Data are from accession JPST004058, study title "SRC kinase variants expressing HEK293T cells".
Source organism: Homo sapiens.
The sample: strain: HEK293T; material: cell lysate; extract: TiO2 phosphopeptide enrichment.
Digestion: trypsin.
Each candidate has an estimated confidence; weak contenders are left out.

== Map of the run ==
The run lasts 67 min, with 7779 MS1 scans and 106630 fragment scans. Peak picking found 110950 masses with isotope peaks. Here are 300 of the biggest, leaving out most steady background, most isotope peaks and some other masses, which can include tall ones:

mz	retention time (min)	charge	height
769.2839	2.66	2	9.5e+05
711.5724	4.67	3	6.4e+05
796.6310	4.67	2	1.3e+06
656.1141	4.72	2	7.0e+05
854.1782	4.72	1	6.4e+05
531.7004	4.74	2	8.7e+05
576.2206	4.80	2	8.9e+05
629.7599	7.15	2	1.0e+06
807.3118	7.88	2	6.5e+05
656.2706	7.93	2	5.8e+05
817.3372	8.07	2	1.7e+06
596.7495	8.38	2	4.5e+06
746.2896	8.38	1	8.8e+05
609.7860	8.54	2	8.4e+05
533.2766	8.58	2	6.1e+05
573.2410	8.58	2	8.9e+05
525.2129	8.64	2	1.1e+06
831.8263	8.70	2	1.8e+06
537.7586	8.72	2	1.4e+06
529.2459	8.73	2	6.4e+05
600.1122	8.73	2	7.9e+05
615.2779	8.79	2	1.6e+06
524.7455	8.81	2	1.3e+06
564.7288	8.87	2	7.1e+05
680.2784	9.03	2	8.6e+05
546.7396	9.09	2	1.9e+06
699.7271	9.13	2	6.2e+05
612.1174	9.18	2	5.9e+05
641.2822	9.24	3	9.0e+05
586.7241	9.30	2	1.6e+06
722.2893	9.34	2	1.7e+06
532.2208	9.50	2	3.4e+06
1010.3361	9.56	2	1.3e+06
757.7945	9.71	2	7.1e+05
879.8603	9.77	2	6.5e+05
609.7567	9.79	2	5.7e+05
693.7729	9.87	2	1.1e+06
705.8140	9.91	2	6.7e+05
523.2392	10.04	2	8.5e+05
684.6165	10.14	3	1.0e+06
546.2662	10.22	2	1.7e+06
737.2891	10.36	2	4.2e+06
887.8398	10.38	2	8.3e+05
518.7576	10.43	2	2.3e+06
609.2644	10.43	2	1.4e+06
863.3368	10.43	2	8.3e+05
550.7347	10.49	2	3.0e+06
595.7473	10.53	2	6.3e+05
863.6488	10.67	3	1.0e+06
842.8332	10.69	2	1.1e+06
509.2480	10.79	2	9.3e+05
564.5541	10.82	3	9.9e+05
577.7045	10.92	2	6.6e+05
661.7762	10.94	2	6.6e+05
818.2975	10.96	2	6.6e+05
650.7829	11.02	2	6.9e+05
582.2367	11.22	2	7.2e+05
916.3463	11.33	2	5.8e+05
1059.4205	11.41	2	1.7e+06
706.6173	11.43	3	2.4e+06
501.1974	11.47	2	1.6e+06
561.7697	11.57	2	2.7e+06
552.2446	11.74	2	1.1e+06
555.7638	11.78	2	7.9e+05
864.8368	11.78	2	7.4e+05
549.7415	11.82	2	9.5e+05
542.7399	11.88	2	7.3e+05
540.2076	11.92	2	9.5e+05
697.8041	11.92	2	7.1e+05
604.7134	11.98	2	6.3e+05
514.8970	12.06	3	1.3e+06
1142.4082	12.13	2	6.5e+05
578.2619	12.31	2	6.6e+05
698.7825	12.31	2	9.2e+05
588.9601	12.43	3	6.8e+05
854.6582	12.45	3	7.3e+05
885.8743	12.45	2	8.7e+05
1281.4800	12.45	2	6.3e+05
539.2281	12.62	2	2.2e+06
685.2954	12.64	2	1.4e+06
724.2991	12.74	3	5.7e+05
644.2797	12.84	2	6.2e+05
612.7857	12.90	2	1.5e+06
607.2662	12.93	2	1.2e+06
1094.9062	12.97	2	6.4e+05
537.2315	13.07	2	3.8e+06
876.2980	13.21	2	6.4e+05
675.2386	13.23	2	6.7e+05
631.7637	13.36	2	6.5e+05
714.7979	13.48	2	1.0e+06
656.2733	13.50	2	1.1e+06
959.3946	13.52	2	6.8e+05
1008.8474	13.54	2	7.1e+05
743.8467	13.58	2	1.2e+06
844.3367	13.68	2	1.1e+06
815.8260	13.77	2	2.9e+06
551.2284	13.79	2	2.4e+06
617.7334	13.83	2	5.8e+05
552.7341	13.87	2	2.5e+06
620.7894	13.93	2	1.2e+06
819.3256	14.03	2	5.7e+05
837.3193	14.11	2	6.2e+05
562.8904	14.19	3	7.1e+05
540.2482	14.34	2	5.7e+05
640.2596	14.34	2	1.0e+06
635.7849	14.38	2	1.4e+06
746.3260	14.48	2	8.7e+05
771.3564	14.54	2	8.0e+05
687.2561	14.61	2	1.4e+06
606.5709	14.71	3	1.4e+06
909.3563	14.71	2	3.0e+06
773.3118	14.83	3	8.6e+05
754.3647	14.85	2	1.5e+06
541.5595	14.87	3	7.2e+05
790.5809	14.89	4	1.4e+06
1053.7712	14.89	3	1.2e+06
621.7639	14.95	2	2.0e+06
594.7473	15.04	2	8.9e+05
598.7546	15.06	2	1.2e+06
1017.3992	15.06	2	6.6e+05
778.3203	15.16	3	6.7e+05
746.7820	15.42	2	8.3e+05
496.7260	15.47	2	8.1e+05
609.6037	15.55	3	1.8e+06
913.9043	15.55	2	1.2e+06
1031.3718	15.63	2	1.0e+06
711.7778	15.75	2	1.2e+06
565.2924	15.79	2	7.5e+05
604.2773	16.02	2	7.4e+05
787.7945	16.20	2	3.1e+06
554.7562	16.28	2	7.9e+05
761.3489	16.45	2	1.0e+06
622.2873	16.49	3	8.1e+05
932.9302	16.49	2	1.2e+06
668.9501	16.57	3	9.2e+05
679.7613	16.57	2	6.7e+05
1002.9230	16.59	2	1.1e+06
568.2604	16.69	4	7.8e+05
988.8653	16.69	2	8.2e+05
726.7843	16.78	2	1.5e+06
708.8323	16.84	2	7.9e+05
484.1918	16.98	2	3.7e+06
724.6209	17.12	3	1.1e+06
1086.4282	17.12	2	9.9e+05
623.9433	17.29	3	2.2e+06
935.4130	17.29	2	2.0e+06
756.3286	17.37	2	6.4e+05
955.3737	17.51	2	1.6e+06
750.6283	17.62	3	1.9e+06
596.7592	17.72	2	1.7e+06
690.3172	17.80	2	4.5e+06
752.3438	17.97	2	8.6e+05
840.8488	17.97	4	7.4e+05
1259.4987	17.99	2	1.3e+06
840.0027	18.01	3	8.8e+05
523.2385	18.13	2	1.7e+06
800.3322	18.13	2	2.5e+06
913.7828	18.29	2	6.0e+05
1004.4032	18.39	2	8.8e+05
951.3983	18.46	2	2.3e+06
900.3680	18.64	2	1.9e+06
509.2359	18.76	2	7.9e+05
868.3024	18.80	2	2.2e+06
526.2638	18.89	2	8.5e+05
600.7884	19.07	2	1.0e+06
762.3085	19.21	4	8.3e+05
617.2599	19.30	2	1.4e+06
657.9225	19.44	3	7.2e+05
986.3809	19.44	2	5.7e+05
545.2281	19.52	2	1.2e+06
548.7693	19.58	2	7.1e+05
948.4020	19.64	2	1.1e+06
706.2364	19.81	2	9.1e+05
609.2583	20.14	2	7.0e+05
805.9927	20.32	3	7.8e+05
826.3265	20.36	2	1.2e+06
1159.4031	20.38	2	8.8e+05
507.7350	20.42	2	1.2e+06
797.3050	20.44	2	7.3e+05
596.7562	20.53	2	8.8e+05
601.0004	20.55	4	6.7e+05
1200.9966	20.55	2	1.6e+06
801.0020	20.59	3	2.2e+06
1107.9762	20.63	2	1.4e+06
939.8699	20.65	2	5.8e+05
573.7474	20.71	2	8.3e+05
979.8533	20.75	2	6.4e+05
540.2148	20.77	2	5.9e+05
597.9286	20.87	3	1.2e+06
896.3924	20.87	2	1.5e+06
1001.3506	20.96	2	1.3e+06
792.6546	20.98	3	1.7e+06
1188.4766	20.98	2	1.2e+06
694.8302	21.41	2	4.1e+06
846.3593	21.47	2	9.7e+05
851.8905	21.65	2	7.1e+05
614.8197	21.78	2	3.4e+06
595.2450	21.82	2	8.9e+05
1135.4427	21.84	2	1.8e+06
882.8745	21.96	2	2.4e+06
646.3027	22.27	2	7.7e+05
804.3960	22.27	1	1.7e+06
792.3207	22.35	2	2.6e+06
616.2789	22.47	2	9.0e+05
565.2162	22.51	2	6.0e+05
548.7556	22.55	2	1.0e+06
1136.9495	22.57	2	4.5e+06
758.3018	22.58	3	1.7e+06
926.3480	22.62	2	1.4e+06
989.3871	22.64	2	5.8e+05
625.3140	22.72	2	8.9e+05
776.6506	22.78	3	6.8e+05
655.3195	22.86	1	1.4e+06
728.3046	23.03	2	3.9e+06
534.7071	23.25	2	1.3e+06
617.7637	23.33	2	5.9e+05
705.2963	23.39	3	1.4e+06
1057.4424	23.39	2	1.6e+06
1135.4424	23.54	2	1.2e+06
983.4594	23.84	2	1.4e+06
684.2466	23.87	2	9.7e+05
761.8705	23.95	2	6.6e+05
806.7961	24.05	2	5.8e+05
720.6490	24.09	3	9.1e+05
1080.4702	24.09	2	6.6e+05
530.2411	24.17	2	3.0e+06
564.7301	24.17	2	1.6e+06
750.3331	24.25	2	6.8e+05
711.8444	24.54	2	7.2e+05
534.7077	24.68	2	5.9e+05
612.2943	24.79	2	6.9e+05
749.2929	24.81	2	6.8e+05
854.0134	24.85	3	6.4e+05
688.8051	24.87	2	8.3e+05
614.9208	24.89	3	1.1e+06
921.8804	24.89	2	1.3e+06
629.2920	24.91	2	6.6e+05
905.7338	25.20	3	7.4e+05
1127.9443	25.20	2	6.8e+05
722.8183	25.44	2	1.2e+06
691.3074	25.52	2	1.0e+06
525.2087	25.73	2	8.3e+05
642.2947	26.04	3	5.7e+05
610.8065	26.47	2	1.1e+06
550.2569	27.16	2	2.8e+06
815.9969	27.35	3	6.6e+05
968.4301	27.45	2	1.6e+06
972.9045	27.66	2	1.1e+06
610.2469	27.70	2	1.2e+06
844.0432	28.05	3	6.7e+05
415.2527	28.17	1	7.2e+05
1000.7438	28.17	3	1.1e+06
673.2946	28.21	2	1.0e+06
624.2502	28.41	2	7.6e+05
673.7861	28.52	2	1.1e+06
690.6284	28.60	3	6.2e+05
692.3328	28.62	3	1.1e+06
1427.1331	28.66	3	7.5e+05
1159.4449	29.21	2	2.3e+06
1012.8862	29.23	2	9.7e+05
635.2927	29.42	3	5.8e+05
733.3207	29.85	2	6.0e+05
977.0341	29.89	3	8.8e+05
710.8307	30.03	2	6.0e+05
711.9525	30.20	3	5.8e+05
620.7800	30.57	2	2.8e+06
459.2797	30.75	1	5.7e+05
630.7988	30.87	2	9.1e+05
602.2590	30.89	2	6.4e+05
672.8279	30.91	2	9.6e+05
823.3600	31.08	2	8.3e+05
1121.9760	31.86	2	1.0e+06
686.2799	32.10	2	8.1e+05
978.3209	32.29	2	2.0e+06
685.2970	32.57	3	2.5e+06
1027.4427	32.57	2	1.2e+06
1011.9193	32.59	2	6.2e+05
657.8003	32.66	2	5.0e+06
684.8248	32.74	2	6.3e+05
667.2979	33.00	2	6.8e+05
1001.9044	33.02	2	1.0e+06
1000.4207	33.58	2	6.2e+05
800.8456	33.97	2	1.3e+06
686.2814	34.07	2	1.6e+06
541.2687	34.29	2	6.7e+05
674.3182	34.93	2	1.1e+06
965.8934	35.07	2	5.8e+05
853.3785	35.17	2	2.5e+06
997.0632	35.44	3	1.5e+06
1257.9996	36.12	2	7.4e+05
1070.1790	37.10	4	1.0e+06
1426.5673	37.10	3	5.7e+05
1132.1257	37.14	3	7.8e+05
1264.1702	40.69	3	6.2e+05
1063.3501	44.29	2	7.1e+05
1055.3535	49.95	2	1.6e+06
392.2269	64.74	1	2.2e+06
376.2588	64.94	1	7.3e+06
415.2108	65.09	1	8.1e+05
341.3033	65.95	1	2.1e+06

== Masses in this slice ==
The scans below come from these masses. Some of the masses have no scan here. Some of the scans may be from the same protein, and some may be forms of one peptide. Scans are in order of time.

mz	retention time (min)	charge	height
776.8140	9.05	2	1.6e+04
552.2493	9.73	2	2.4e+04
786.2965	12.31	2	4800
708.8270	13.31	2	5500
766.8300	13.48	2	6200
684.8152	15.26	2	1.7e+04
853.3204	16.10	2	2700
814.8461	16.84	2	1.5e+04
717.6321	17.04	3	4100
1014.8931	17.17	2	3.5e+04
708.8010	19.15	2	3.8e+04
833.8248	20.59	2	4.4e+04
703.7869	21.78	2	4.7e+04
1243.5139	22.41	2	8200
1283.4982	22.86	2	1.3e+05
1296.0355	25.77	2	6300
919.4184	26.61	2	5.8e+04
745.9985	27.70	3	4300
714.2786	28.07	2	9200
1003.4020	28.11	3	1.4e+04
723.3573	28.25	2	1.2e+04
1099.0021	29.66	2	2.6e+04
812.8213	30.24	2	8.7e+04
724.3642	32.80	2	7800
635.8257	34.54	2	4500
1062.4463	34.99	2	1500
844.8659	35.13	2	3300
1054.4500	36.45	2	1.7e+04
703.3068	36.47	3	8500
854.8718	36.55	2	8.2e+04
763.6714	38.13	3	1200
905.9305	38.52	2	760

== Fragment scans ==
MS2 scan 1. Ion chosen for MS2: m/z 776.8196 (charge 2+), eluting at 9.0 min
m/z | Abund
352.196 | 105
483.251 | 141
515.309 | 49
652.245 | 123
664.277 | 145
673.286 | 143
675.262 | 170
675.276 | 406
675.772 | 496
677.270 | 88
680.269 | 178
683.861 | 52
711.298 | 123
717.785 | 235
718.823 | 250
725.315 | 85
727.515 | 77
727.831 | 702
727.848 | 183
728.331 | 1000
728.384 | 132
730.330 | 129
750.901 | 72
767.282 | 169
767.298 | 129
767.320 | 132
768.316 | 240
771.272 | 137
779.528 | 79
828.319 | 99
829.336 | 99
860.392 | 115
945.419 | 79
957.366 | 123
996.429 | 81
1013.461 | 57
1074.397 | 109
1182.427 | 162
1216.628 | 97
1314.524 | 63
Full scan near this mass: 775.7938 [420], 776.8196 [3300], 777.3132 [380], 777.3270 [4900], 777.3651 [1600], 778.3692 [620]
Proposed peptides:
1. THLEDERDNS[+79.9663]EK	very likely, 90%
From: RecQ-like DNA helicase BLM (BLM, P54132)
Marked peaks: b3 = 352.196; y11-NH3²⁺ = 717.785; b6 = 725.315; p-H3PO4²⁺ = 727.831; p-H3PO4²⁺ iso1 = 728.331; p-NH3²⁺ = 768.316; y6 = 828.319; y7 = 957.366; b8 = 996.429; y10 = 1314.524

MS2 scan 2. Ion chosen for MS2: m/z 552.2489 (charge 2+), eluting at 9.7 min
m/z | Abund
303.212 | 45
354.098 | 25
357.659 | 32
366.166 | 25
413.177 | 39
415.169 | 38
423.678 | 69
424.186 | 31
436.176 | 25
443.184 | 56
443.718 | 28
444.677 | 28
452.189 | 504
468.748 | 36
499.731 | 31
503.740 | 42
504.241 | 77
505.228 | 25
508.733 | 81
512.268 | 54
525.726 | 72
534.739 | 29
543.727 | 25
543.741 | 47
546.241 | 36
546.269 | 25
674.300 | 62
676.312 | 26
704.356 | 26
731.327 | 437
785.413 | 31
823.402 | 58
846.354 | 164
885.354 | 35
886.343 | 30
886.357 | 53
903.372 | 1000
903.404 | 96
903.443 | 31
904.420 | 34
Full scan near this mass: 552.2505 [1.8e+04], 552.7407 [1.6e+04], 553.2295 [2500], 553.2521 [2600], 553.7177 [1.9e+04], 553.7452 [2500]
Proposed peptides:
1. SIGDGQY[+79.9663]KR	near certain, 99%
From: Integrin-linked kinase-associated serine/threonine phosphatase 2C (ILKAP, Q9H0C8)
Marked peaks: y2 = 303.212; y5²⁺ = 366.166; y6-NH3²⁺ = 415.169; y6²⁺ = 423.678; y7-H2O²⁺ = 443.184; y7²⁺ = 452.189; y8-H2O²⁺ = 499.731; y8²⁺ = 508.733; p-NH3²⁺ = 543.741; y3 = 546.241; y4 = 674.300; y5 = 731.327; y6 = 846.354; y7-H2O = 885.354; y7-NH3 = 886.343; y7 = 903.372

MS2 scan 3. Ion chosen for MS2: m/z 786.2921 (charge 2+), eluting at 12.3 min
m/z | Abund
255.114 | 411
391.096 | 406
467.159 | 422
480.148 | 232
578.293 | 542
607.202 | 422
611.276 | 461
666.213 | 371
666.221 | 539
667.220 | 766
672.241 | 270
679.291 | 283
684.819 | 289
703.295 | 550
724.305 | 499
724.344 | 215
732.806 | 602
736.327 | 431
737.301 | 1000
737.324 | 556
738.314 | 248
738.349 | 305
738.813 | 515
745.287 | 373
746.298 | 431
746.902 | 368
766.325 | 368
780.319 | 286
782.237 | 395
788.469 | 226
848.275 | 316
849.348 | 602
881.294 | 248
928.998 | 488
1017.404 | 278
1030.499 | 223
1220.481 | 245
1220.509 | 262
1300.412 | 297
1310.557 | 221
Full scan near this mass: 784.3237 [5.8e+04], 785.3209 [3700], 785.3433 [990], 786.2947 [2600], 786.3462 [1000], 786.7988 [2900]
Proposed peptides:
1. S[+79.9663]PSGAGEGASC[+57.0215]SDGPR	likely, 80%
2. SPS[+79.9663]GAGEGASC[+57.0215]SDGPR	long shot, 5%
Too few site-determining ions to place the modification firmly.
From: G protein-regulated inducer of neurite outgrowth 1 (GPRIN1, Q7Z2K8)
Marked peaks under the best match: b4-H2O = 391.096; b5 = 480.148; b7 = 666.213; p-H3PO4²⁺ = 737.301; y8 = 849.348; b10 = 881.294; y10-H2O = 1017.404; y13 = 1220.509; b14 = 1300.412

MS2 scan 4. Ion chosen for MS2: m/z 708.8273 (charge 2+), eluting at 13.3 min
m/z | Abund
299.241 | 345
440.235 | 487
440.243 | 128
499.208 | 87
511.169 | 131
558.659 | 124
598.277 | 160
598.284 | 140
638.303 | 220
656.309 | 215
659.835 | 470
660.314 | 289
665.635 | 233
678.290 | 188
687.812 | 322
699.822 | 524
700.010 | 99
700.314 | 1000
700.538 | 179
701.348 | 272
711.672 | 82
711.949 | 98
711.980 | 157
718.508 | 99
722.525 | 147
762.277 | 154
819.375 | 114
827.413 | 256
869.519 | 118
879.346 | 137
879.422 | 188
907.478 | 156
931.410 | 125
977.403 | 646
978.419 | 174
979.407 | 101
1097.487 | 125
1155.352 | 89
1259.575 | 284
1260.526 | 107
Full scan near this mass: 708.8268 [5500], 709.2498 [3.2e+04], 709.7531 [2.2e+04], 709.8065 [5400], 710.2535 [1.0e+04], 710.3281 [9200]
Proposed peptides:
1. Y[+79.9663]RVVYTDHQR	very likely, 85%
From: Homeobox protein CDX-2 (CDX2, Q99626) (or a close relative)
Marked peaks: y3 = 440.235; b3 = 499.208; b4 = 598.277; y5-H2O = 638.303; y5 = 656.309; p-H3PO4²⁺ = 659.835; p-H2O²⁺ = 699.822; p-NH3²⁺ = 700.314; y6 = 819.375; b7 = 977.403

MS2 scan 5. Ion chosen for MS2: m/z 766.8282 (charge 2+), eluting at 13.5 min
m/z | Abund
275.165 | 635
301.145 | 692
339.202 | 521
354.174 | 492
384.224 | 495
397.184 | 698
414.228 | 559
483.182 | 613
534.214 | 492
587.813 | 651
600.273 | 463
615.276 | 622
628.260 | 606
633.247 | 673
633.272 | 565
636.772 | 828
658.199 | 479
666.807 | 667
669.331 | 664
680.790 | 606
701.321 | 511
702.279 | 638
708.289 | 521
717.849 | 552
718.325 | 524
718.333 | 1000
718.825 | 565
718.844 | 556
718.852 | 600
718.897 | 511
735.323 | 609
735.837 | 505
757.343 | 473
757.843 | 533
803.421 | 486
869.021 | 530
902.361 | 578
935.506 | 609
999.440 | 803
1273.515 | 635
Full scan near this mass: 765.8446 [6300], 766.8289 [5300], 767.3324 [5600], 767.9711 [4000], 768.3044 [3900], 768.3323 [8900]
Proposed peptides:
1. LM[+15.9949]TGDTY[+79.9663]TAHAGAK	toss-up, 50%
2. LM[+15.9949]TGDTYT[+79.9663]AHAGAK	long shot, 5%
Too few site-determining ions to place the modification firmly.
From: Tyrosine-protein kinase ABL2 (ABL2, P42684) (or a close relative), if the peptide is right
Marked peaks under the best match: b5 = 534.214; y12-NH3²⁺ = 628.260; y12²⁺ = 636.772; p-H3PO4²⁺ = 717.849; y9 = 999.440

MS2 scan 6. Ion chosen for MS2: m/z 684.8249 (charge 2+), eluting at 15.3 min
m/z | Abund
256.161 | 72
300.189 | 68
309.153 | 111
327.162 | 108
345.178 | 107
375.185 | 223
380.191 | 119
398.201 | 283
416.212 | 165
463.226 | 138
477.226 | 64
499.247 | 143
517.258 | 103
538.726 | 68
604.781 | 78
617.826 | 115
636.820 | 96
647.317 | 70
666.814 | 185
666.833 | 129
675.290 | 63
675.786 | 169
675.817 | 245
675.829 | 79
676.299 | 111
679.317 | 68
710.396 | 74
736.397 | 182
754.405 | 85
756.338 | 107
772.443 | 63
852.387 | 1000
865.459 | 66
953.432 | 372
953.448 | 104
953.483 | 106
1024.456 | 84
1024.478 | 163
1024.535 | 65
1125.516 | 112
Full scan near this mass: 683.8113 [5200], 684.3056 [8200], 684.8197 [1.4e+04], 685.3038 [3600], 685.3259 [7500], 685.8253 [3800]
Proposed peptides:
1. AATTATPAATTS[+79.9663]PK	likely, 65%
2. AATTATPAATT[+79.9663]SPK	long shot, 10%
3. AATTATPAAT[+79.9663]TSPK	long shot, 10%
Too few site-determining ions to place the modification firmly.
From: Ras-responsive element-binding protein 1 (RREB1, Q92766)
Marked peaks under the best match: b4-H2O = 327.162; b4 = 345.178; internal-TTAT = 375.185; b5-H2O = 398.201; b5 = 416.212; y9²⁺ = 477.226; b6-H2O = 499.247; b6 = 517.258; y12-H2O²⁺ = 604.781; p-H2O²⁺ = 675.817; p-NH3²⁺ = 676.299; y8-H3PO4 = 754.405; y8 = 852.387; y9 = 953.432; y10 = 1024.478; y11 = 1125.516

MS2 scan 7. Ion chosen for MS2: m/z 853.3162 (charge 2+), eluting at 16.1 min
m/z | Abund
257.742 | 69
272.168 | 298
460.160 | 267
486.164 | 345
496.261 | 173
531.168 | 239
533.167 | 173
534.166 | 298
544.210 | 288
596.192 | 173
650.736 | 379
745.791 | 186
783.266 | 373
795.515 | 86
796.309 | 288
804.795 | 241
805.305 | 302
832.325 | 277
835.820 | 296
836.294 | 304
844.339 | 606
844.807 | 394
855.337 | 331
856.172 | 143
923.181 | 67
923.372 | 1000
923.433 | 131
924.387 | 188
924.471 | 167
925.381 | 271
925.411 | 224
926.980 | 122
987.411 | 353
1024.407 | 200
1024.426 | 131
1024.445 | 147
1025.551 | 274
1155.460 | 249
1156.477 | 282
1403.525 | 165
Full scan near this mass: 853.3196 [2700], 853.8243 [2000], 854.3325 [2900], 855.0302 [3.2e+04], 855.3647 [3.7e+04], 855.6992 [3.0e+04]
Proposed peptides:
1. DTSSC[+57.0215]MTPY[+79.9663]SHSPR	likely, 70%
2. DTSSC[+57.0215]MTPYS[+79.9663]HSPR	long shot, 15%
Too few site-determining ions to place the modification firmly.
From: ALX homeobox protein 1 (ALX1, Q15699)
Marked peaks under the best match: y2 = 272.168; y4 = 496.261; b5-H2O = 533.167; b7 = 783.266; p-NH3²⁺ = 844.807; y7 = 923.372; y8 = 1024.426; y9 = 1155.460

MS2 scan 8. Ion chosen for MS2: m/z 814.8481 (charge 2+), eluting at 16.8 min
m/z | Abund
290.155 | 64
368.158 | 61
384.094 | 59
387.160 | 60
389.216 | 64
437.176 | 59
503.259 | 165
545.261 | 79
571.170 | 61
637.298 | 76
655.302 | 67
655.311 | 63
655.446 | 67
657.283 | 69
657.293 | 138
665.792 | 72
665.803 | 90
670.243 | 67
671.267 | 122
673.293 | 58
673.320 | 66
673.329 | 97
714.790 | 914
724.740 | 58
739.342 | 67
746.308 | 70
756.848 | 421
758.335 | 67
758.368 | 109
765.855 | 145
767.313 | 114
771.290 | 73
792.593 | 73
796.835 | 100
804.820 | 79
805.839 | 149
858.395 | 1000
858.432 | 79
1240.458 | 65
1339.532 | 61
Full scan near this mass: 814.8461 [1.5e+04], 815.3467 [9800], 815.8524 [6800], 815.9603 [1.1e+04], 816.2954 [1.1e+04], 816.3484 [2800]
Proposed peptides:
1. TVSTS[+79.9663]SQPEENVDR	toss-up, 55%
2. TVSTSS[+79.9663]QPEENVDR	long shot, 25%
3. TVST[+79.9663]SSQPEENVDR	long shot, 15%
Too few site-determining ions to place the modification firmly.
From: Tyrosine-protein kinase ABL2 (ABL2, P42684)
Marked peaks under the best match: y3 = 389.216; y4 = 503.259; b6-H3PO4 = 545.261; y12-H3PO4²⁺ = 665.792; y11²⁺ = 671.267; b7-H3PO4 = 673.320; y12²⁺ = 714.790; p-H3PO4²⁺ = 765.855; b7 = 771.290; p-H2O²⁺ = 805.839; y7 = 858.395; b11 = 1240.458; b12 = 1339.532

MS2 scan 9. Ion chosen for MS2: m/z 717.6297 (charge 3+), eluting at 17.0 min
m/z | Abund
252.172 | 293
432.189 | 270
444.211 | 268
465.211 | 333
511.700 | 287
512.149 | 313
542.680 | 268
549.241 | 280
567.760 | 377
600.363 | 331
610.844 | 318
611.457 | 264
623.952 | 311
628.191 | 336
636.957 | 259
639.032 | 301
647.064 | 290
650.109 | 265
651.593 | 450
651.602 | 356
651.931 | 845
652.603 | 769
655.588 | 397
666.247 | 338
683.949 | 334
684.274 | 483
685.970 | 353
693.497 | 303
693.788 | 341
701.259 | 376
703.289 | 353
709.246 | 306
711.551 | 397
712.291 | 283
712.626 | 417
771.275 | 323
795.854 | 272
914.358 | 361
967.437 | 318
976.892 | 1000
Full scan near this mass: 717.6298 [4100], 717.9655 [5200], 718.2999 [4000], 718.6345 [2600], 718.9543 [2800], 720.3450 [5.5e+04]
Proposed peptides:
1. TPPHERPY[+79.9663]AC[+57.0215]PVESC[+57.0215]DR	very likely, 90%
From: Early growth response protein 1 (EGR1, P18146)
Marked peaks: y8²⁺ = 511.700; y15³⁺ = 651.593; y15³⁺ iso1 = 651.931; y5 = 666.247; y16³⁺ = 683.949; b11²⁺ = 693.788; y15²⁺ = 976.892

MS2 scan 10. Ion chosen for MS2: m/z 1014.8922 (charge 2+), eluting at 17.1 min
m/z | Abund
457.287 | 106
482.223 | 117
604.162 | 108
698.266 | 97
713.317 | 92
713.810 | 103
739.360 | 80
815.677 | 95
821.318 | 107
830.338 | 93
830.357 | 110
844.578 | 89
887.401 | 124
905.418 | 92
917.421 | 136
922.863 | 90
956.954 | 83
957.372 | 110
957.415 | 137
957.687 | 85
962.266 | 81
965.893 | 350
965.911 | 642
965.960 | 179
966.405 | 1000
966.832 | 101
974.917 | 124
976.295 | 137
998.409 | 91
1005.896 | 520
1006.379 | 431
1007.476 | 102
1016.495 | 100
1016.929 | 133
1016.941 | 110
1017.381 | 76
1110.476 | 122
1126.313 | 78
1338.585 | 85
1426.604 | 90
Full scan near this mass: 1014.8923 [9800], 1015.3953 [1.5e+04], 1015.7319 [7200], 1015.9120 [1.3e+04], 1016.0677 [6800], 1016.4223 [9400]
Proposed peptides:
1. GYTS[+79.9663]DSEVY[+79.9663]TDHGRPGK	toss-up, 40%
2. GY[+79.9663]TSDSEVY[+79.9663]TDHGRPGK	long shot, 30%
3. GYT[+79.9663]SDSEVY[+79.9663]TDHGRPGK	long shot, 10%
4. GY[+79.9663]TSDSEVYT[+79.9663]DHGRPGK	long shot, 5%
Too few site-determining ions to place the modification firmly.
From: Golgi-specific brefeldin A-resistance guanine nucleotide exchange factor 1 (GBF1, Q92538)
Marked peaks under the best match: y4 = 457.287; b5 = 604.162; y12²⁺ = 713.317; b8-H3PO4 = 821.318; p-H3PO4²⁺ = 965.911; p-H3PO4²⁺ iso1 = 966.405; p-H2O²⁺ = 1005.896; p-NH3²⁺ = 1006.379; y9 = 1110.476; y11 = 1338.585

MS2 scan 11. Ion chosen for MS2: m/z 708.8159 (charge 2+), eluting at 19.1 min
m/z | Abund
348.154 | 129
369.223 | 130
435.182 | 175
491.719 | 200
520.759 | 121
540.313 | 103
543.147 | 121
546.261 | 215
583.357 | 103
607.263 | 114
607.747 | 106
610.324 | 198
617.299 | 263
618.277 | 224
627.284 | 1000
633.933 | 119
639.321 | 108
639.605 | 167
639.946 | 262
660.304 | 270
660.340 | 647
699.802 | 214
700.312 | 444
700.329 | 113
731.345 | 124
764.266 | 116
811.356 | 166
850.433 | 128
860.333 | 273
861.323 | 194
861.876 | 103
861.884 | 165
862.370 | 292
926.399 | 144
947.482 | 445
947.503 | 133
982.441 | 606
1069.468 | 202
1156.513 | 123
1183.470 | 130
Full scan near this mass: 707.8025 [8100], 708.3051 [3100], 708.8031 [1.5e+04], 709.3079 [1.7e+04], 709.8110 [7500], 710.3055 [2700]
Proposed peptides:
1. YPSSPY[+79.9663]SAHISK	very likely, 90%
From: Tetratricopeptide repeat protein 28 (TTC28, Q96AY4)
Marked peaks: b3 = 348.154; b4 = 435.182; y8²⁺ = 491.719; y11-H2O²⁺ = 618.277; y11²⁺ = 627.284; p-H2O²⁺ = 699.802; p-NH3²⁺ = 700.312; y8 = 982.441; y9 = 1069.468; y10 = 1156.513; b10 = 1183.470

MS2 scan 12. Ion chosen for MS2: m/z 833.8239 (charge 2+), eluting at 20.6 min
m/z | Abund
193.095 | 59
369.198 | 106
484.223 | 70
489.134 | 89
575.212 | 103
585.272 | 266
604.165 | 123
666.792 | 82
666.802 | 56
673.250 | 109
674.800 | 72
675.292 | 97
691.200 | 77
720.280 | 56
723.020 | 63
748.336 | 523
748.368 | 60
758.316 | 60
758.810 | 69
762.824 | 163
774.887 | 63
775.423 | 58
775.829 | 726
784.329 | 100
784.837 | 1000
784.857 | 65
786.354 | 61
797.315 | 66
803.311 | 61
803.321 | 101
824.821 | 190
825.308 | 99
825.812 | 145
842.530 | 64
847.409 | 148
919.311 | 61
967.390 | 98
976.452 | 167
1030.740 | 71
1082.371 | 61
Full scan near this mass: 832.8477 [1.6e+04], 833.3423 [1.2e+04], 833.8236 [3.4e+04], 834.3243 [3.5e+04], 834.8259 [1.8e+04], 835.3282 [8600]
Proposed peptides:
1. GYTS[+79.9663]DSEVYTDHGR	toss-up, 50%
2. GY[+79.9663]TSDSEVYTDHGR	long shot, 35%
3. GYTSDS[+79.9663]EVYTDHGR	long shot, 5%
Too few site-determining ions to place the modification firmly.
From: Golgi-specific brefeldin A-resistance guanine nucleotide exchange factor 1 (GBF1, Q92538)
Marked peaks under the best match: a2 = 193.095; y3 = 369.198; y4 = 484.223; b4 = 489.134; y5 = 585.272; b5 = 604.165; y11²⁺ = 673.250; y12-H3PO4²⁺ = 674.800; b6 = 691.200; y6 = 748.336; p-H3PO4²⁺ = 784.837; p-H2O²⁺ = 824.821; p-NH3²⁺ = 825.308; p-NH3²⁺ iso1 = 825.812; y7 = 847.409; b8 = 919.311; y8 = 976.452; b9 = 1082.371

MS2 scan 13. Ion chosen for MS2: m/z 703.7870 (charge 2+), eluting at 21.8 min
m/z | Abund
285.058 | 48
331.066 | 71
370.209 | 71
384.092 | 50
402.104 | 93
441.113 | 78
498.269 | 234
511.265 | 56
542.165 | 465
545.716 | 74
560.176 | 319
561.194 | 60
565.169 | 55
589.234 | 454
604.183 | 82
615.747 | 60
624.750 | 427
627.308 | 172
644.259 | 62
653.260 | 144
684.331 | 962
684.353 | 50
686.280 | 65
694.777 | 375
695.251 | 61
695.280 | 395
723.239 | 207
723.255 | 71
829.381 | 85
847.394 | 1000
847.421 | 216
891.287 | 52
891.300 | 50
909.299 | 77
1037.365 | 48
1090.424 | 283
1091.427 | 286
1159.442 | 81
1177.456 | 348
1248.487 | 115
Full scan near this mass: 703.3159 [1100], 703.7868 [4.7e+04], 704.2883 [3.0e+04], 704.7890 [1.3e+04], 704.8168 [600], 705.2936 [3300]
Proposed peptides:
1. TGASY[+79.9663]YGEQTLH	near certain, 99%
From: Eukaryotic translation initiation factor 2A (EIF2A, Q9BY44)
Marked peaks: internal-SY[+79.9663] = 331.066; y3 = 370.209; internal-ASY[+79.9663] = 402.104; y4 = 498.269; b5-H2O = 542.165; y8²⁺ = 545.716; b5 = 560.176; internal-ASY[+79.9663]Y = 565.169; y9²⁺ = 589.234; y10-H2O²⁺ = 615.747; y10²⁺ = 624.750; y5 = 627.308; y11-H2O²⁺ = 644.259; y11²⁺ = 653.260; y6 = 684.331; p-H2O²⁺ = 694.777; p-H2O²⁺ iso1 = 695.280; b6 = 723.239; y7-H2O = 829.381; y7 = 847.394; b8-H2O = 891.287; b8 = 909.299; b9 = 1037.365; y8 = 1090.424; y8 iso1 = 1091.427; y9-H2O = 1159.442; y9 = 1177.456; y10 = 1248.487

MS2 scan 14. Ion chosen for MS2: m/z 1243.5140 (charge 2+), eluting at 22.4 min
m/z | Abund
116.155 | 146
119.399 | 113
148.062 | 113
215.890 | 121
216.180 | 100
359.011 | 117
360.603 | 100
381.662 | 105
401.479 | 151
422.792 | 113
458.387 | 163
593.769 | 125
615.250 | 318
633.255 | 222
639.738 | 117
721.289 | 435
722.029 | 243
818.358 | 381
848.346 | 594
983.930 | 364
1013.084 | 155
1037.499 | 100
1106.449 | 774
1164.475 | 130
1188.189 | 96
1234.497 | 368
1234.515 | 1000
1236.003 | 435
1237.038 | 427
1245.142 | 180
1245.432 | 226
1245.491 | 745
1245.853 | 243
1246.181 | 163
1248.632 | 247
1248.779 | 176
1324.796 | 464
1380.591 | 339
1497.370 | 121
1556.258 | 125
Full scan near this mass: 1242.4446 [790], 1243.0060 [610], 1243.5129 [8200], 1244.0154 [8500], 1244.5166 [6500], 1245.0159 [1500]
Proposed peptides:
1. GTMDDISQEEGSSQGEDSVSGSQR	toss-up, 60%
From: Structural maintenance of chromosomes protein 1A (SMC1A, Q14683), if the peptide is right
Marked peaks: b6-H2O = 615.250; b6 = 633.255; y8-NH3 = 818.358; b8 = 848.346; y19²⁺ = 983.930; b10 = 1106.449; y22²⁺ = 1164.475; p-H2O²⁺ = 1234.515; y14 = 1380.591

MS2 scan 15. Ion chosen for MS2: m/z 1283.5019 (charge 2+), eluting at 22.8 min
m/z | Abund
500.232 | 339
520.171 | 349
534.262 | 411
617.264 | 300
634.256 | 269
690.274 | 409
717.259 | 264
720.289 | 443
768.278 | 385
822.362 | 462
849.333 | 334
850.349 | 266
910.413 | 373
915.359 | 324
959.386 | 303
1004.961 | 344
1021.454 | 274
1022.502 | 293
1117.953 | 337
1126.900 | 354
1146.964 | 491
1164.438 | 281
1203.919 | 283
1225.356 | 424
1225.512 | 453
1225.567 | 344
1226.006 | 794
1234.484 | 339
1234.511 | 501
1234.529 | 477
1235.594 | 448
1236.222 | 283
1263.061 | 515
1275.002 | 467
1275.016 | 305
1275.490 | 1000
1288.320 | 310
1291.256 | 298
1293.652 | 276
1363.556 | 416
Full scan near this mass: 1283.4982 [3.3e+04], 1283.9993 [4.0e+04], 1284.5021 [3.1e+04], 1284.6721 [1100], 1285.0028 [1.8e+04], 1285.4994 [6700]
Proposed peptides:
1. GTMDDISQEEGSSQGEDS[+79.9663]VSGSQR	long shot, 30%
2. GTMDDISQEEGSS[+79.9663]QGEDSVSGSQR	long shot, 20%
3. GTMDDISQEEGS[+79.9663]SQGEDSVSGSQR	long shot, 10%
Too few site-determining ions to place the modification firmly.
From: Structural maintenance of chromosomes protein 1A (SMC1A, Q14683), if the peptide is right
Marked peaks under the best match: b5 = 520.171; y5 = 534.262; b7 = 720.289; y8 = 915.359; b9-H2O = 959.386; p-H3PO4²⁺ = 1234.511; p-NH3²⁺ = 1275.002

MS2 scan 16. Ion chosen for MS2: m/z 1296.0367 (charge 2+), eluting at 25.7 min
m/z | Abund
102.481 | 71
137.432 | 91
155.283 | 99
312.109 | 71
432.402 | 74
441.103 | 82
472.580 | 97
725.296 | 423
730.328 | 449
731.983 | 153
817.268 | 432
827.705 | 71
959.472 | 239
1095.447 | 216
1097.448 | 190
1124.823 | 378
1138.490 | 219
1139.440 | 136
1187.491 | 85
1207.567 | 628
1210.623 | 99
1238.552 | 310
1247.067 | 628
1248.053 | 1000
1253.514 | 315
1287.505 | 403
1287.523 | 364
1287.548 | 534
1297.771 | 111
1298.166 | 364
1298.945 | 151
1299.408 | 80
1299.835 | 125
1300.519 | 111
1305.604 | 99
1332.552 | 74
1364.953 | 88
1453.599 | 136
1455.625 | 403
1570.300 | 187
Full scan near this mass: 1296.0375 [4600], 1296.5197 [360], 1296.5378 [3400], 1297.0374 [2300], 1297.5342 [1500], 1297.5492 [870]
Proposed peptides:
1. S[+79.9663]RSLSNSNPDISGTPTS[+79.9663]PDDEVR	toss-up, 40%
2. SRS[+79.9663]LSNSNPDISGTPTS[+79.9663]PDDEVR	long shot, 5%
Too few site-determining ions to place the modification firmly.
From: Dedicator of cytokinesis protein 7 (DOCK7, Q96N67), if the peptide is right
Marked peaks under the best match: b6 = 725.296; y6 = 730.328; y9 = 1095.447; p-H3PO4²⁺ = 1247.067; y11 = 1253.514; p-NH3²⁺ = 1287.523; y13 = 1453.599

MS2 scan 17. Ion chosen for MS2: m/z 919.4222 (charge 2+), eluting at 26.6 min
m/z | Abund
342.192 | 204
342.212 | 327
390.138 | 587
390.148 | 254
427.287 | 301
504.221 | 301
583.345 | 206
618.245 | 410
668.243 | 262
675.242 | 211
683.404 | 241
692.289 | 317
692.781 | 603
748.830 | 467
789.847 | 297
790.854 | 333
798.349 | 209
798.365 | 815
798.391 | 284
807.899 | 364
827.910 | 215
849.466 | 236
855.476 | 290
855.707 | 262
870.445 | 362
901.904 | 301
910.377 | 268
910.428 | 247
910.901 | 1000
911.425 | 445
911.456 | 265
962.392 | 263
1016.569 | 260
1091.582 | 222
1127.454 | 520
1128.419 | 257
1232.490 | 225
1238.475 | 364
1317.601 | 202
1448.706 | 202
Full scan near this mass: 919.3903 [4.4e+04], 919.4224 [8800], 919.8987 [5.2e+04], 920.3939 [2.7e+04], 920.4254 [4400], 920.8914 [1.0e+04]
Proposed peptides:
1. IEVLQQHENEDIY[+79.9663]K	near certain, 99%
From: Importin subunit alpha-4 (KPNA3, O00505)
Marked peaks: y2 = 390.138; b5 = 583.345; y4 = 618.245; y10²⁺ = 692.289; y11²⁺ = 748.830; y12-NH3²⁺ = 789.847; y12²⁺ = 798.365; p-H3PO4²⁺ = 870.445; p-H2O²⁺ = 910.428; p-NH3²⁺ = 910.901; y8 = 1127.454; y9-NH3 = 1238.475; b11-H2O = 1317.601; b12 = 1448.706

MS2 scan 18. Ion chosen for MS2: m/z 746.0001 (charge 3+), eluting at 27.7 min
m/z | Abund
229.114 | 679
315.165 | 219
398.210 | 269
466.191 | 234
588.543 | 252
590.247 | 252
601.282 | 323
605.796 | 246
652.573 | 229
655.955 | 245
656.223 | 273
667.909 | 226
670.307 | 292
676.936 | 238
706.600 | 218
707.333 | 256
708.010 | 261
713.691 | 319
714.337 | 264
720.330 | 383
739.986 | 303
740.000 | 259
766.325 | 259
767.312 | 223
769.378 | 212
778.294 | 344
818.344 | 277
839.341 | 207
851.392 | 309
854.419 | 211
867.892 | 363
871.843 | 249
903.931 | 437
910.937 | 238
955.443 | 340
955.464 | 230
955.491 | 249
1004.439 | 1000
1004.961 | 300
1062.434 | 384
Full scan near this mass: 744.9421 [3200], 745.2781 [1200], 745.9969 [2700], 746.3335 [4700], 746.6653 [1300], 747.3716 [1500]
Proposed peptides:
1. LDSDAVNTIESQSVS[+79.9663]PDHNK	likely, 70%
2. LDSDAVNTIESQS[+79.9663]VSPDHNK	long shot, 10%
3. LDSDAVNTIES[+79.9663]QSVSPDHNK	long shot, 10%
Too few site-determining ions to place the modification firmly.
From: tRNA dimethylallyltransferase (TRIT1, Q9H3H1)
Marked peaks under the best match: b2 = 229.114; internal-VNT = 315.165; y3 = 398.210; b6 = 601.282; p-H2O³⁺ = 740.000; y14-H3PO4²⁺ = 769.378; y14²⁺ = 818.344; y16-H3PO4²⁺ = 854.419; y15²⁺ = 867.892; y18-H3PO4²⁺ = 955.443; y18²⁺ = 1004.439

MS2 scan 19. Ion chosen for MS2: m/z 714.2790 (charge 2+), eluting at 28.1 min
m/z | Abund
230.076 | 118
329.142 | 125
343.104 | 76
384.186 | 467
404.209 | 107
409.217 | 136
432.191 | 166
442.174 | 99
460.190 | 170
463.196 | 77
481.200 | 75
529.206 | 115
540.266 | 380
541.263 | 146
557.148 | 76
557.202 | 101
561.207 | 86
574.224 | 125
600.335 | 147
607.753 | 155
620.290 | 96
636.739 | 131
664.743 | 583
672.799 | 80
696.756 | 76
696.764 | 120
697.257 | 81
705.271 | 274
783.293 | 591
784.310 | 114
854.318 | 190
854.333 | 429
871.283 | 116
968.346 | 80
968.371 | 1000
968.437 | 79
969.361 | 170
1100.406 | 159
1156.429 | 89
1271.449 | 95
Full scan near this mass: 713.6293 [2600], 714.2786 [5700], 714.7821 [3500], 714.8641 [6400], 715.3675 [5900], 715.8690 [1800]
Proposed peptides:
1. VGDGMNAY[+79.9663]MAYR	near certain, 99%
From: Sorting nexin-2 (SNX2, O60749)
Marked peaks: internal-GDG = 230.076; b4 = 329.142; y3 = 409.217; a5 = 432.191; b5-H2O = 442.174; b5 = 460.190; y4 = 540.266; b6-NH3 = 557.202; b6 = 574.224; y11²⁺ = 664.743; p-H2O²⁺ = 705.271; y5 = 783.293; y6 = 854.333; b8-NH3 = 871.283; y7 = 968.371; y9 = 1156.429; y10 = 1271.449

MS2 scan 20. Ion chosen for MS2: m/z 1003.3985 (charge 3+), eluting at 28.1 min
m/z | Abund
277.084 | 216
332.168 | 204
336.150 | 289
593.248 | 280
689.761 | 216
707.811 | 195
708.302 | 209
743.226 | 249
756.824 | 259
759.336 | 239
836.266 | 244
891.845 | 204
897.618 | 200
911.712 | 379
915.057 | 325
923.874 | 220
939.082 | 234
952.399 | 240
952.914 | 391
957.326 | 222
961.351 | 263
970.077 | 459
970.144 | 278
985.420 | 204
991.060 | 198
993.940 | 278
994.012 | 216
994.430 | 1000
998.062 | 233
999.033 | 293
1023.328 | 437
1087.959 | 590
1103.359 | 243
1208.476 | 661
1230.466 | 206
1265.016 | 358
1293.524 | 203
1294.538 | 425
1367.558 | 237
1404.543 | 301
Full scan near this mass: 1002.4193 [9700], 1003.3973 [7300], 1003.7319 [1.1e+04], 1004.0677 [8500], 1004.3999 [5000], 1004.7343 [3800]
Proposed peptides:
1. DC[+57.0215]FGLY[+79.9663]GEPSEGTTGQAESSC[+57.0215]HPGEQK	toss-up, 60%
From: Nuclear receptor coactivator 2 (NCOA2, Q15596), if the peptide is right
Marked peaks: b5 = 593.248; y13²⁺ = 707.811; b6 = 836.266; y25³⁺ = 911.712; y19-NH3²⁺ = 985.420; y19²⁺ = 993.940; y22²⁺ = 1208.476; y23²⁺ = 1265.016; y24²⁺ = 1293.524

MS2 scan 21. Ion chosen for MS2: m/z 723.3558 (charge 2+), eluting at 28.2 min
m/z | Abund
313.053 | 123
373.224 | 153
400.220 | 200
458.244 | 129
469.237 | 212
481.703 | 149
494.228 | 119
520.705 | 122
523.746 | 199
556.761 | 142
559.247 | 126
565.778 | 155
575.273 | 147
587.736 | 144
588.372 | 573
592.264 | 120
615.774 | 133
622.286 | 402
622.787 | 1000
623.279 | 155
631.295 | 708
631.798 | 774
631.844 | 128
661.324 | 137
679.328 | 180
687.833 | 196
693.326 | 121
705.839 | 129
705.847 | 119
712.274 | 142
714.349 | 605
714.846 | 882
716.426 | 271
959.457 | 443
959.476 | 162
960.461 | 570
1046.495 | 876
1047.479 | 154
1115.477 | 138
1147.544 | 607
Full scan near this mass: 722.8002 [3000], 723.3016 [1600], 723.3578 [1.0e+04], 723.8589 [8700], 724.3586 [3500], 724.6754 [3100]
Proposed peptides:
1. ALNTSY[+79.9663]QSQLIK	near certain, 99%
From: Early growth response protein 1 (EGR1, P18146)
Marked peaks: b4 = 400.220; b5-H2O = 469.237; y8²⁺ = 523.746; y5 = 588.372; y10-H2O²⁺ = 622.286; y10-NH3²⁺ = 622.787; y10²⁺ = 631.295; y10²⁺ iso1 = 631.798; y11-NH3²⁺ = 679.328; y11²⁺ = 687.833; b6-H2O = 712.274; p-H2O²⁺ = 714.349; p-NH3²⁺ = 714.846; y6 = 716.426; y7 = 959.457; y8 = 1046.495; y9 = 1147.544

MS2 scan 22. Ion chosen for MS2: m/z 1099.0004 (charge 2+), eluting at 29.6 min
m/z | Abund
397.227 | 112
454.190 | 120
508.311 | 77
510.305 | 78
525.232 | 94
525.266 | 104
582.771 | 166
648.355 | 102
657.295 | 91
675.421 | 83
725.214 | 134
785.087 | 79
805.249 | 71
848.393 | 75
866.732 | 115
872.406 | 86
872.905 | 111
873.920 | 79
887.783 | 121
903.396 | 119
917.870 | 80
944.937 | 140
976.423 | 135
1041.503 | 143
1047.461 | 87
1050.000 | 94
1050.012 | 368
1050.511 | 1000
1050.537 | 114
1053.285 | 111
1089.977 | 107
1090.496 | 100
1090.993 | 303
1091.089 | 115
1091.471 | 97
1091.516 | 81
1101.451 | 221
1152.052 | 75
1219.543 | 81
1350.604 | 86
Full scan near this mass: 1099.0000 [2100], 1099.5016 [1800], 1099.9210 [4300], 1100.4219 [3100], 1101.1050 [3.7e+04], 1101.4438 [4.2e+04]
Proposed peptides:
1. [-17.0265]-QVAGDAPVEQATAETAS[+79.9663]PVHR	very likely, 85%
From: Ras-responsive element-binding protein 1 (RREB1, Q92766)
Marked peaks: b5 = 454.190; b6 = 525.232; internal-PVEQA = 525.266; y6-H3PO4 = 648.355; y16²⁺ = 872.406; y16²⁺ iso1 = 872.905; y8 = 976.423; y9 = 1047.461; p-H3PO4²⁺ = 1050.012; y10-H3PO4 = 1050.537; y11 = 1219.543; b14 = 1350.604

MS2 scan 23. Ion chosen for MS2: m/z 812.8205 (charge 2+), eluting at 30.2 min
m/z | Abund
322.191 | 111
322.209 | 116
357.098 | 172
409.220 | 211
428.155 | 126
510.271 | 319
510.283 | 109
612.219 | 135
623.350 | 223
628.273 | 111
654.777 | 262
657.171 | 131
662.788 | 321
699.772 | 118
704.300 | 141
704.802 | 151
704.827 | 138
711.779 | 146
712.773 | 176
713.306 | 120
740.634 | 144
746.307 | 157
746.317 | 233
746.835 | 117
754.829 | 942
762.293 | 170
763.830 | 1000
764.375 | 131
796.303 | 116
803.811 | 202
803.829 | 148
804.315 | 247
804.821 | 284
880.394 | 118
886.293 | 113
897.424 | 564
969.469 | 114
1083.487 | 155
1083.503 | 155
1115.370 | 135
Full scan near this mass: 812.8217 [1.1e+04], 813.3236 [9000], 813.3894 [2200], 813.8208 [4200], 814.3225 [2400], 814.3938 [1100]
Proposed peptides:
1. TTS[+79.9663]GDDAC[+57.0215]NLTSFR	very likely, 90%
2. TT[+79.9663]SGDDAC[+57.0215]NLTSFR	long shot, 5%
Too few site-determining ions to place the modification firmly.
From: Dedicator of cytokinesis protein 7 (DOCK7, Q96N67)
Marked peaks under the best match: y2 = 322.191; y3 = 409.220; y4 = 510.271; y5 = 623.350; y11²⁺ = 628.273; b6 = 657.171; y12-H3PO4²⁺ = 662.788; y13-H3PO4²⁺ = 713.306; y13²⁺ = 762.293; p-H3PO4²⁺ = 763.830; p-H2O²⁺ = 803.811; p-H2O²⁺ iso1 = 804.315; p-H2O²⁺ iso2 = 804.821; y7-NH3 = 880.394; y7 = 897.424; y9 = 1083.487; b10 = 1115.370

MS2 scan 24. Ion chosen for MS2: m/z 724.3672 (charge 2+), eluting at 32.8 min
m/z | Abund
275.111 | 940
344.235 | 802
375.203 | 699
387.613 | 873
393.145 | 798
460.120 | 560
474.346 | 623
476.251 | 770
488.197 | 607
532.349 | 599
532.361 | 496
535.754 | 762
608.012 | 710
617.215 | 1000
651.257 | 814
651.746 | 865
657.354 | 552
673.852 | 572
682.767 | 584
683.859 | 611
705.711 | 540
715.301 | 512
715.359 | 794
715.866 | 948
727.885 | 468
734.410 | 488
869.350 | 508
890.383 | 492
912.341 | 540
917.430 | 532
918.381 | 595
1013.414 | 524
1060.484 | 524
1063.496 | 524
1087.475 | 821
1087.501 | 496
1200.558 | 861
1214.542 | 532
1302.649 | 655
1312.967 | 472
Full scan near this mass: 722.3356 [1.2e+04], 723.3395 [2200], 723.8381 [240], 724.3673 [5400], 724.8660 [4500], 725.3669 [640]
Proposed peptides:
1. TRY[+79.9663]DTSLGLLTK	toss-up, 45%
2. TRYDT[+79.9663]SLGLLTK	long shot, 20%
3. TRYDTS[+79.9663]LGLLTK	long shot, 15%
4. T[+79.9663]RYDTSLGLLTK	long shot, 10%
Too few site-determining ions to place the modification firmly.
From: Transcription factor E2F3 (E2F3, O00716) (or a close relative)
Marked peaks under the best match: y11²⁺ = 673.852; p-H2O²⁺ = 715.359; p-H2O²⁺ iso1 = 715.866; b9 = 1087.475; b10 = 1200.558

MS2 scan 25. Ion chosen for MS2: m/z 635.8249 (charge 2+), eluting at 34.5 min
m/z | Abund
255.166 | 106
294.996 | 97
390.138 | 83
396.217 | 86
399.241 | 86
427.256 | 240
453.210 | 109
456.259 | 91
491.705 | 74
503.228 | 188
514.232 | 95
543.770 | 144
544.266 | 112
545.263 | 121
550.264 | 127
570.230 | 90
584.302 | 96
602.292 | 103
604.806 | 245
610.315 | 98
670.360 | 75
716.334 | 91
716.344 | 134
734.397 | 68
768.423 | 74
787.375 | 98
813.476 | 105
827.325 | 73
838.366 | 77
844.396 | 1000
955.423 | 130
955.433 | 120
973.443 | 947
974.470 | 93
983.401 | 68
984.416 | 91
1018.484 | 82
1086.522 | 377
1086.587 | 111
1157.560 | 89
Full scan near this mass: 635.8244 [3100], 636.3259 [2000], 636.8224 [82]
Proposed peptides:
1. IALEGANVIY[+79.9663]K	near certain, 99%
From: TATA box-binding protein-like 1 (TBPL1, P62380)
Marked peaks: y2 = 390.138; b4 = 427.256; y3 = 503.228; y9²⁺ = 543.770; internal-NVIY[+79.9663] = 570.230; y4 = 602.292; y5 = 716.334; b8 = 768.423; y6 = 787.375; y7 = 844.396; y8-H2O = 955.433; y8 = 973.443; y9 = 1086.522; y10 = 1157.560

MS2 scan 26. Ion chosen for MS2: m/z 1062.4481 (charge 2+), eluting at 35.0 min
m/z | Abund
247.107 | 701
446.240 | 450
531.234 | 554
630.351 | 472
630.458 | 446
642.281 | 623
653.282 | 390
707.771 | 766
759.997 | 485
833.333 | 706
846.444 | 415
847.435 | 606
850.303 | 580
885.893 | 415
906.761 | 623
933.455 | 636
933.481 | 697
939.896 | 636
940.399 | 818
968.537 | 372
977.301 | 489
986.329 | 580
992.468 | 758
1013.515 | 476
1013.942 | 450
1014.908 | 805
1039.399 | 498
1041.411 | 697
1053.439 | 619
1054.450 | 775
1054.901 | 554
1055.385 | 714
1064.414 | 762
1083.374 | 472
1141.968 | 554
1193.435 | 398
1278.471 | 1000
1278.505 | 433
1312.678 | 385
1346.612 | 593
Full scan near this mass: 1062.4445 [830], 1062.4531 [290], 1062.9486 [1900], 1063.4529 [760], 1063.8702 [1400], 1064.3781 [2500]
Proposed peptides:
1. M[+15.9949]VSDEY[+79.9663]EQLSSEALEAAR	long shot, 30%
From: Large ribosomal subunit protein uL16 (RPL10, P27635) (or a close relative), if the peptide is right
Marked peaks: b2 = 247.107; y4 = 446.240; y6 = 630.351; y8 = 846.444; y9 = 933.455; p-H2O²⁺ = 1053.439; b10 = 1278.471

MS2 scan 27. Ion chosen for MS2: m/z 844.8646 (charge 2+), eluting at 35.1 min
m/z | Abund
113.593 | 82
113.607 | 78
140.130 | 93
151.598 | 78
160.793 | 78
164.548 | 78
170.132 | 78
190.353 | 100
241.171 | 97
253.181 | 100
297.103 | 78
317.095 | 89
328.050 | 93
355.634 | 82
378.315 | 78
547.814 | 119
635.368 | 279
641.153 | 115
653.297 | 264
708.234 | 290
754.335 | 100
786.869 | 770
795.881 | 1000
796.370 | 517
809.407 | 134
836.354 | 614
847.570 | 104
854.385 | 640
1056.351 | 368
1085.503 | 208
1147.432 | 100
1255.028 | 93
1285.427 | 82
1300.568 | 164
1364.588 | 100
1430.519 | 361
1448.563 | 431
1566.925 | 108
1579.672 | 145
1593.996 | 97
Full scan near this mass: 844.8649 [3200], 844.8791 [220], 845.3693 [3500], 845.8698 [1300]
Proposed peptides: unidentified

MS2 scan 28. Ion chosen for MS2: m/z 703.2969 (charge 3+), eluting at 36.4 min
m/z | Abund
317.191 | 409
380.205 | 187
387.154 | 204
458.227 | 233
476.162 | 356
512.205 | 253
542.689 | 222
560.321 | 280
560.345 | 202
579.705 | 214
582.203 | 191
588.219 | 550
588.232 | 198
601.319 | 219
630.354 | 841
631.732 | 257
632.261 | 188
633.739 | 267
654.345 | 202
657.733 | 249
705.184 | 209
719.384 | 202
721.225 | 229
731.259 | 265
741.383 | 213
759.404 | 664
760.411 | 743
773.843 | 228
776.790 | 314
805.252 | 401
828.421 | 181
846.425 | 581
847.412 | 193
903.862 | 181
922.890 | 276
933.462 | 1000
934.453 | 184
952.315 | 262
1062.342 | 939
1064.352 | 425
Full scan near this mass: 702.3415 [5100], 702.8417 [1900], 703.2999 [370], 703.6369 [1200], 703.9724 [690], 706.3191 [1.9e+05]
Proposed peptides:
1. MVSDEY[+79.9663]EQLSSEALEAAR	very likely, 90%
From: Large ribosomal subunit protein uL16 (RPL10, P27635) (or a close relative)
Marked peaks: y3 = 317.191; y7²⁺ = 380.205; y9-H2O²⁺ = 458.227; y6 = 630.354; y7-H2O = 741.383; y7 = 759.404; y13²⁺ = 773.843; b6 = 805.252; y8-H2O = 828.421; y8 = 846.425; y9 = 933.462; b8 = 1062.342

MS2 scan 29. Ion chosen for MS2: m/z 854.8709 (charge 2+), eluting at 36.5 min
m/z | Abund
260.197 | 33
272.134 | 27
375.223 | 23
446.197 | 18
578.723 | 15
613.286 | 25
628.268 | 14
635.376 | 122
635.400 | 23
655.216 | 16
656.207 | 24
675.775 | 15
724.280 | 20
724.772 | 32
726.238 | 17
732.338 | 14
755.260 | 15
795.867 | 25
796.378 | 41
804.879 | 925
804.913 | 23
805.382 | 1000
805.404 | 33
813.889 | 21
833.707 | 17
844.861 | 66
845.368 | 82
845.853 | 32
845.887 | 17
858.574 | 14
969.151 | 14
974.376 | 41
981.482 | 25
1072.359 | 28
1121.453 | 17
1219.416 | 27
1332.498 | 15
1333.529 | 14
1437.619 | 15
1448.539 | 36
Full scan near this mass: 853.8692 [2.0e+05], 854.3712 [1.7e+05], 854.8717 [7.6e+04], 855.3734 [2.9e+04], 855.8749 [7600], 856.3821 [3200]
Proposed peptides: unidentified

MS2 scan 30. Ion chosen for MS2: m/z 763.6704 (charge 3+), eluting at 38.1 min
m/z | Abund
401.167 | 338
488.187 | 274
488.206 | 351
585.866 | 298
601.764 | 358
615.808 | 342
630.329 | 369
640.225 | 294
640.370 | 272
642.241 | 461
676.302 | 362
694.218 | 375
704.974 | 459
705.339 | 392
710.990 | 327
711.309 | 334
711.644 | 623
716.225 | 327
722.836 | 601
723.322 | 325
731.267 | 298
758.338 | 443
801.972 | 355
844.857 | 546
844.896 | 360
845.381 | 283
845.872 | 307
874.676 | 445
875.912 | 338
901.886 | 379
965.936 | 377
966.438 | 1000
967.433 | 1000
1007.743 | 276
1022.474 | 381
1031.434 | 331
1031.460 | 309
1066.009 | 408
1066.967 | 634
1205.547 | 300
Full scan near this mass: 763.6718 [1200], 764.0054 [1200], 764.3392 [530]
Proposed peptides:
1. SAAEELDEEIPVSSHY[+79.9663]FASK	very likely, 85%
From: RecQ-like DNA helicase BLM (BLM, P54132)
Marked peaks: b5 = 488.206; y10²⁺ = 601.764; y18³⁺ = 710.990; y12²⁺ = 722.836; y14²⁺ = 844.857; y16²⁺ = 965.936

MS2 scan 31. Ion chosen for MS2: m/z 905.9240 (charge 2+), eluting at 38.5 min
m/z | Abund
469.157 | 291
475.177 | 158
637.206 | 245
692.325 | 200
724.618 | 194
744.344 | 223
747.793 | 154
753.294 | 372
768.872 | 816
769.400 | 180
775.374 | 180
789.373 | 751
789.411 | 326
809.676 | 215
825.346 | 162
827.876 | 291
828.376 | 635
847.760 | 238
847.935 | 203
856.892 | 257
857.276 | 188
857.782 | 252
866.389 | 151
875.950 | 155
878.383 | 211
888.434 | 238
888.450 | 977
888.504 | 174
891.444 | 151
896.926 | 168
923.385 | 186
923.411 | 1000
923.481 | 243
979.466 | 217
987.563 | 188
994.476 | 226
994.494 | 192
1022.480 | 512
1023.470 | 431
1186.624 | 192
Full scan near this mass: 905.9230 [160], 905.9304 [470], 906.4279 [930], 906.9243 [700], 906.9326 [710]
Proposed peptides:
1. VGPQY[+79.9663]QAVVPDFDPAK	very likely, 90%
From: REST corepressor 1 (RCOR1, Q9UKL0)
Marked peaks: y6 = 692.325; b6 = 753.294; y7 = 789.373; y14²⁺ = 827.876; y8 = 888.450; p-H2O²⁺ = 896.926; b8 = 923.411; a9 = 994.476; b9 = 1022.480; y11 = 1186.624

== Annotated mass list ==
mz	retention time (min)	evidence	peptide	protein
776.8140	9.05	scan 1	THLEDERDNS[+79.9663]EK	BLM
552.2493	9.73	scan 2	SIGDGQY[+79.9663]KR	ILKAP
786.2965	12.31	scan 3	S[+79.9663]PSGAGEGASC[+57.0215]SDGPR (site uncertain)	GPRIN1
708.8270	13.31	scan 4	Y[+79.9663]RVVYTDHQR	CDX2 (or a close relative)
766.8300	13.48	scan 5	LM[+15.9949]TGDTY[+79.9663]TAHAGAK (uncertain)	ABL2 (or a close relative), if the peptide is right
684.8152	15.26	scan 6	AATTATPAATTS[+79.9663]PK (site uncertain)	RREB1
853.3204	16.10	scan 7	DTSSC[+57.0215]MTPY[+79.9663]SHSPR (site uncertain)	ALX1
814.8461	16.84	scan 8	TVSTS[+79.9663]SQPEENVDR (site uncertain)	ABL2
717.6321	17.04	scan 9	TPPHERPY[+79.9663]AC[+57.0215]PVESC[+57.0215]DR	EGR1
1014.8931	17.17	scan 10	GYTS[+79.9663]DSEVY[+79.9663]TDHGRPGK (site uncertain)	GBF1
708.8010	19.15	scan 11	YPSSPY[+79.9663]SAHISK	TTC28
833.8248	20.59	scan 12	GYTS[+79.9663]DSEVYTDHGR (site uncertain)	GBF1
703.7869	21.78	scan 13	TGASY[+79.9663]YGEQTLH	EIF2A
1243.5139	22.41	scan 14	GTMDDISQEEGSSQGEDSVSGSQR (uncertain)	SMC1A, if the peptide is right
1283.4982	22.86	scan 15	GTMDDISQEEGSSQGEDS[+79.9663]VSGSQR (only a guess)	SMC1A, if the peptide is right
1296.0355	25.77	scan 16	S[+79.9663]RSLSNSNPDISGTPTS[+79.9663]PDDEVR (only a guess)	DOCK7, if the peptide is right
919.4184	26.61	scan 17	IEVLQQHENEDIY[+79.9663]K	KPNA3
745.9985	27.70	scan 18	LDSDAVNTIESQSVS[+79.9663]PDHNK (site uncertain)	TRIT1
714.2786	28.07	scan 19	VGDGMNAY[+79.9663]MAYR	SNX2
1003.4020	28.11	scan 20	DC[+57.0215]FGLY[+79.9663]GEPSEGTTGQAESSC[+57.0215]HPGEQK (uncertain)	NCOA2, if the peptide is right
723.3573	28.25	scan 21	ALNTSY[+79.9663]QSQLIK	EGR1
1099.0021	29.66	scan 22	[-17.0265]-QVAGDAPVEQATAETAS[+79.9663]PVHR	RREB1
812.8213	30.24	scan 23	TTS[+79.9663]GDDAC[+57.0215]NLTSFR (site uncertain)	DOCK7
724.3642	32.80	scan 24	TRY[+79.9663]DTSLGLLTK (site uncertain)	E2F3 (or a close relative)
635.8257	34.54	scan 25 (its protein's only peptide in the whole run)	IALEGANVIY[+79.9663]K	TBPL1 (rests on one peptide)
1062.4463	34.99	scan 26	M[+15.9949]VSDEY[+79.9663]EQLSSEALEAAR (only a guess)	RPL10 (or a close relative), if the peptide is right
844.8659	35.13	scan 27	unassigned	-
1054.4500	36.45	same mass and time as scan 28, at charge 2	MVSDEY[+79.9663]EQLSSEALEAAR	RPL10 (or a close relative)
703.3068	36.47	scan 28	MVSDEY[+79.9663]EQLSSEALEAAR	RPL10 (or a close relative)
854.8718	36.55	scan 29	unassigned	-
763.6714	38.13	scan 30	SAAEELDEEIPVSSHY[+79.9663]FASK	BLM
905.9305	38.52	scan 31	VGPQY[+79.9663]QAVVPDFDPAK	RCOR1

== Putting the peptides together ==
- Scans 1 and 30: 2 peptides of RecQ-like DNA helicase BLM (BLM, P54132). These scans cover residues 260-271 and 1310-1329 of its 1417 residues.
- Scans 6 and 22: 2 peptides of Ras-responsive element-binding protein 1 (RREB1, Q92766). These scans cover residues 1111-1124 and 1304-1324 of its 1687 residues.
- Scans 9 and 21: 2 peptides of Early growth response protein 1 (EGR1, P18146). These scans cover residues 306-317 and 331-347 of its 543 residues.
- Scans 10 and 12: 2 peptides of Golgi-specific brefeldin A-resistance guanine nucleotide exchange factor 1 (GBF1, Q92538). These scans cover residues 1316-1332 of its 1860 residues.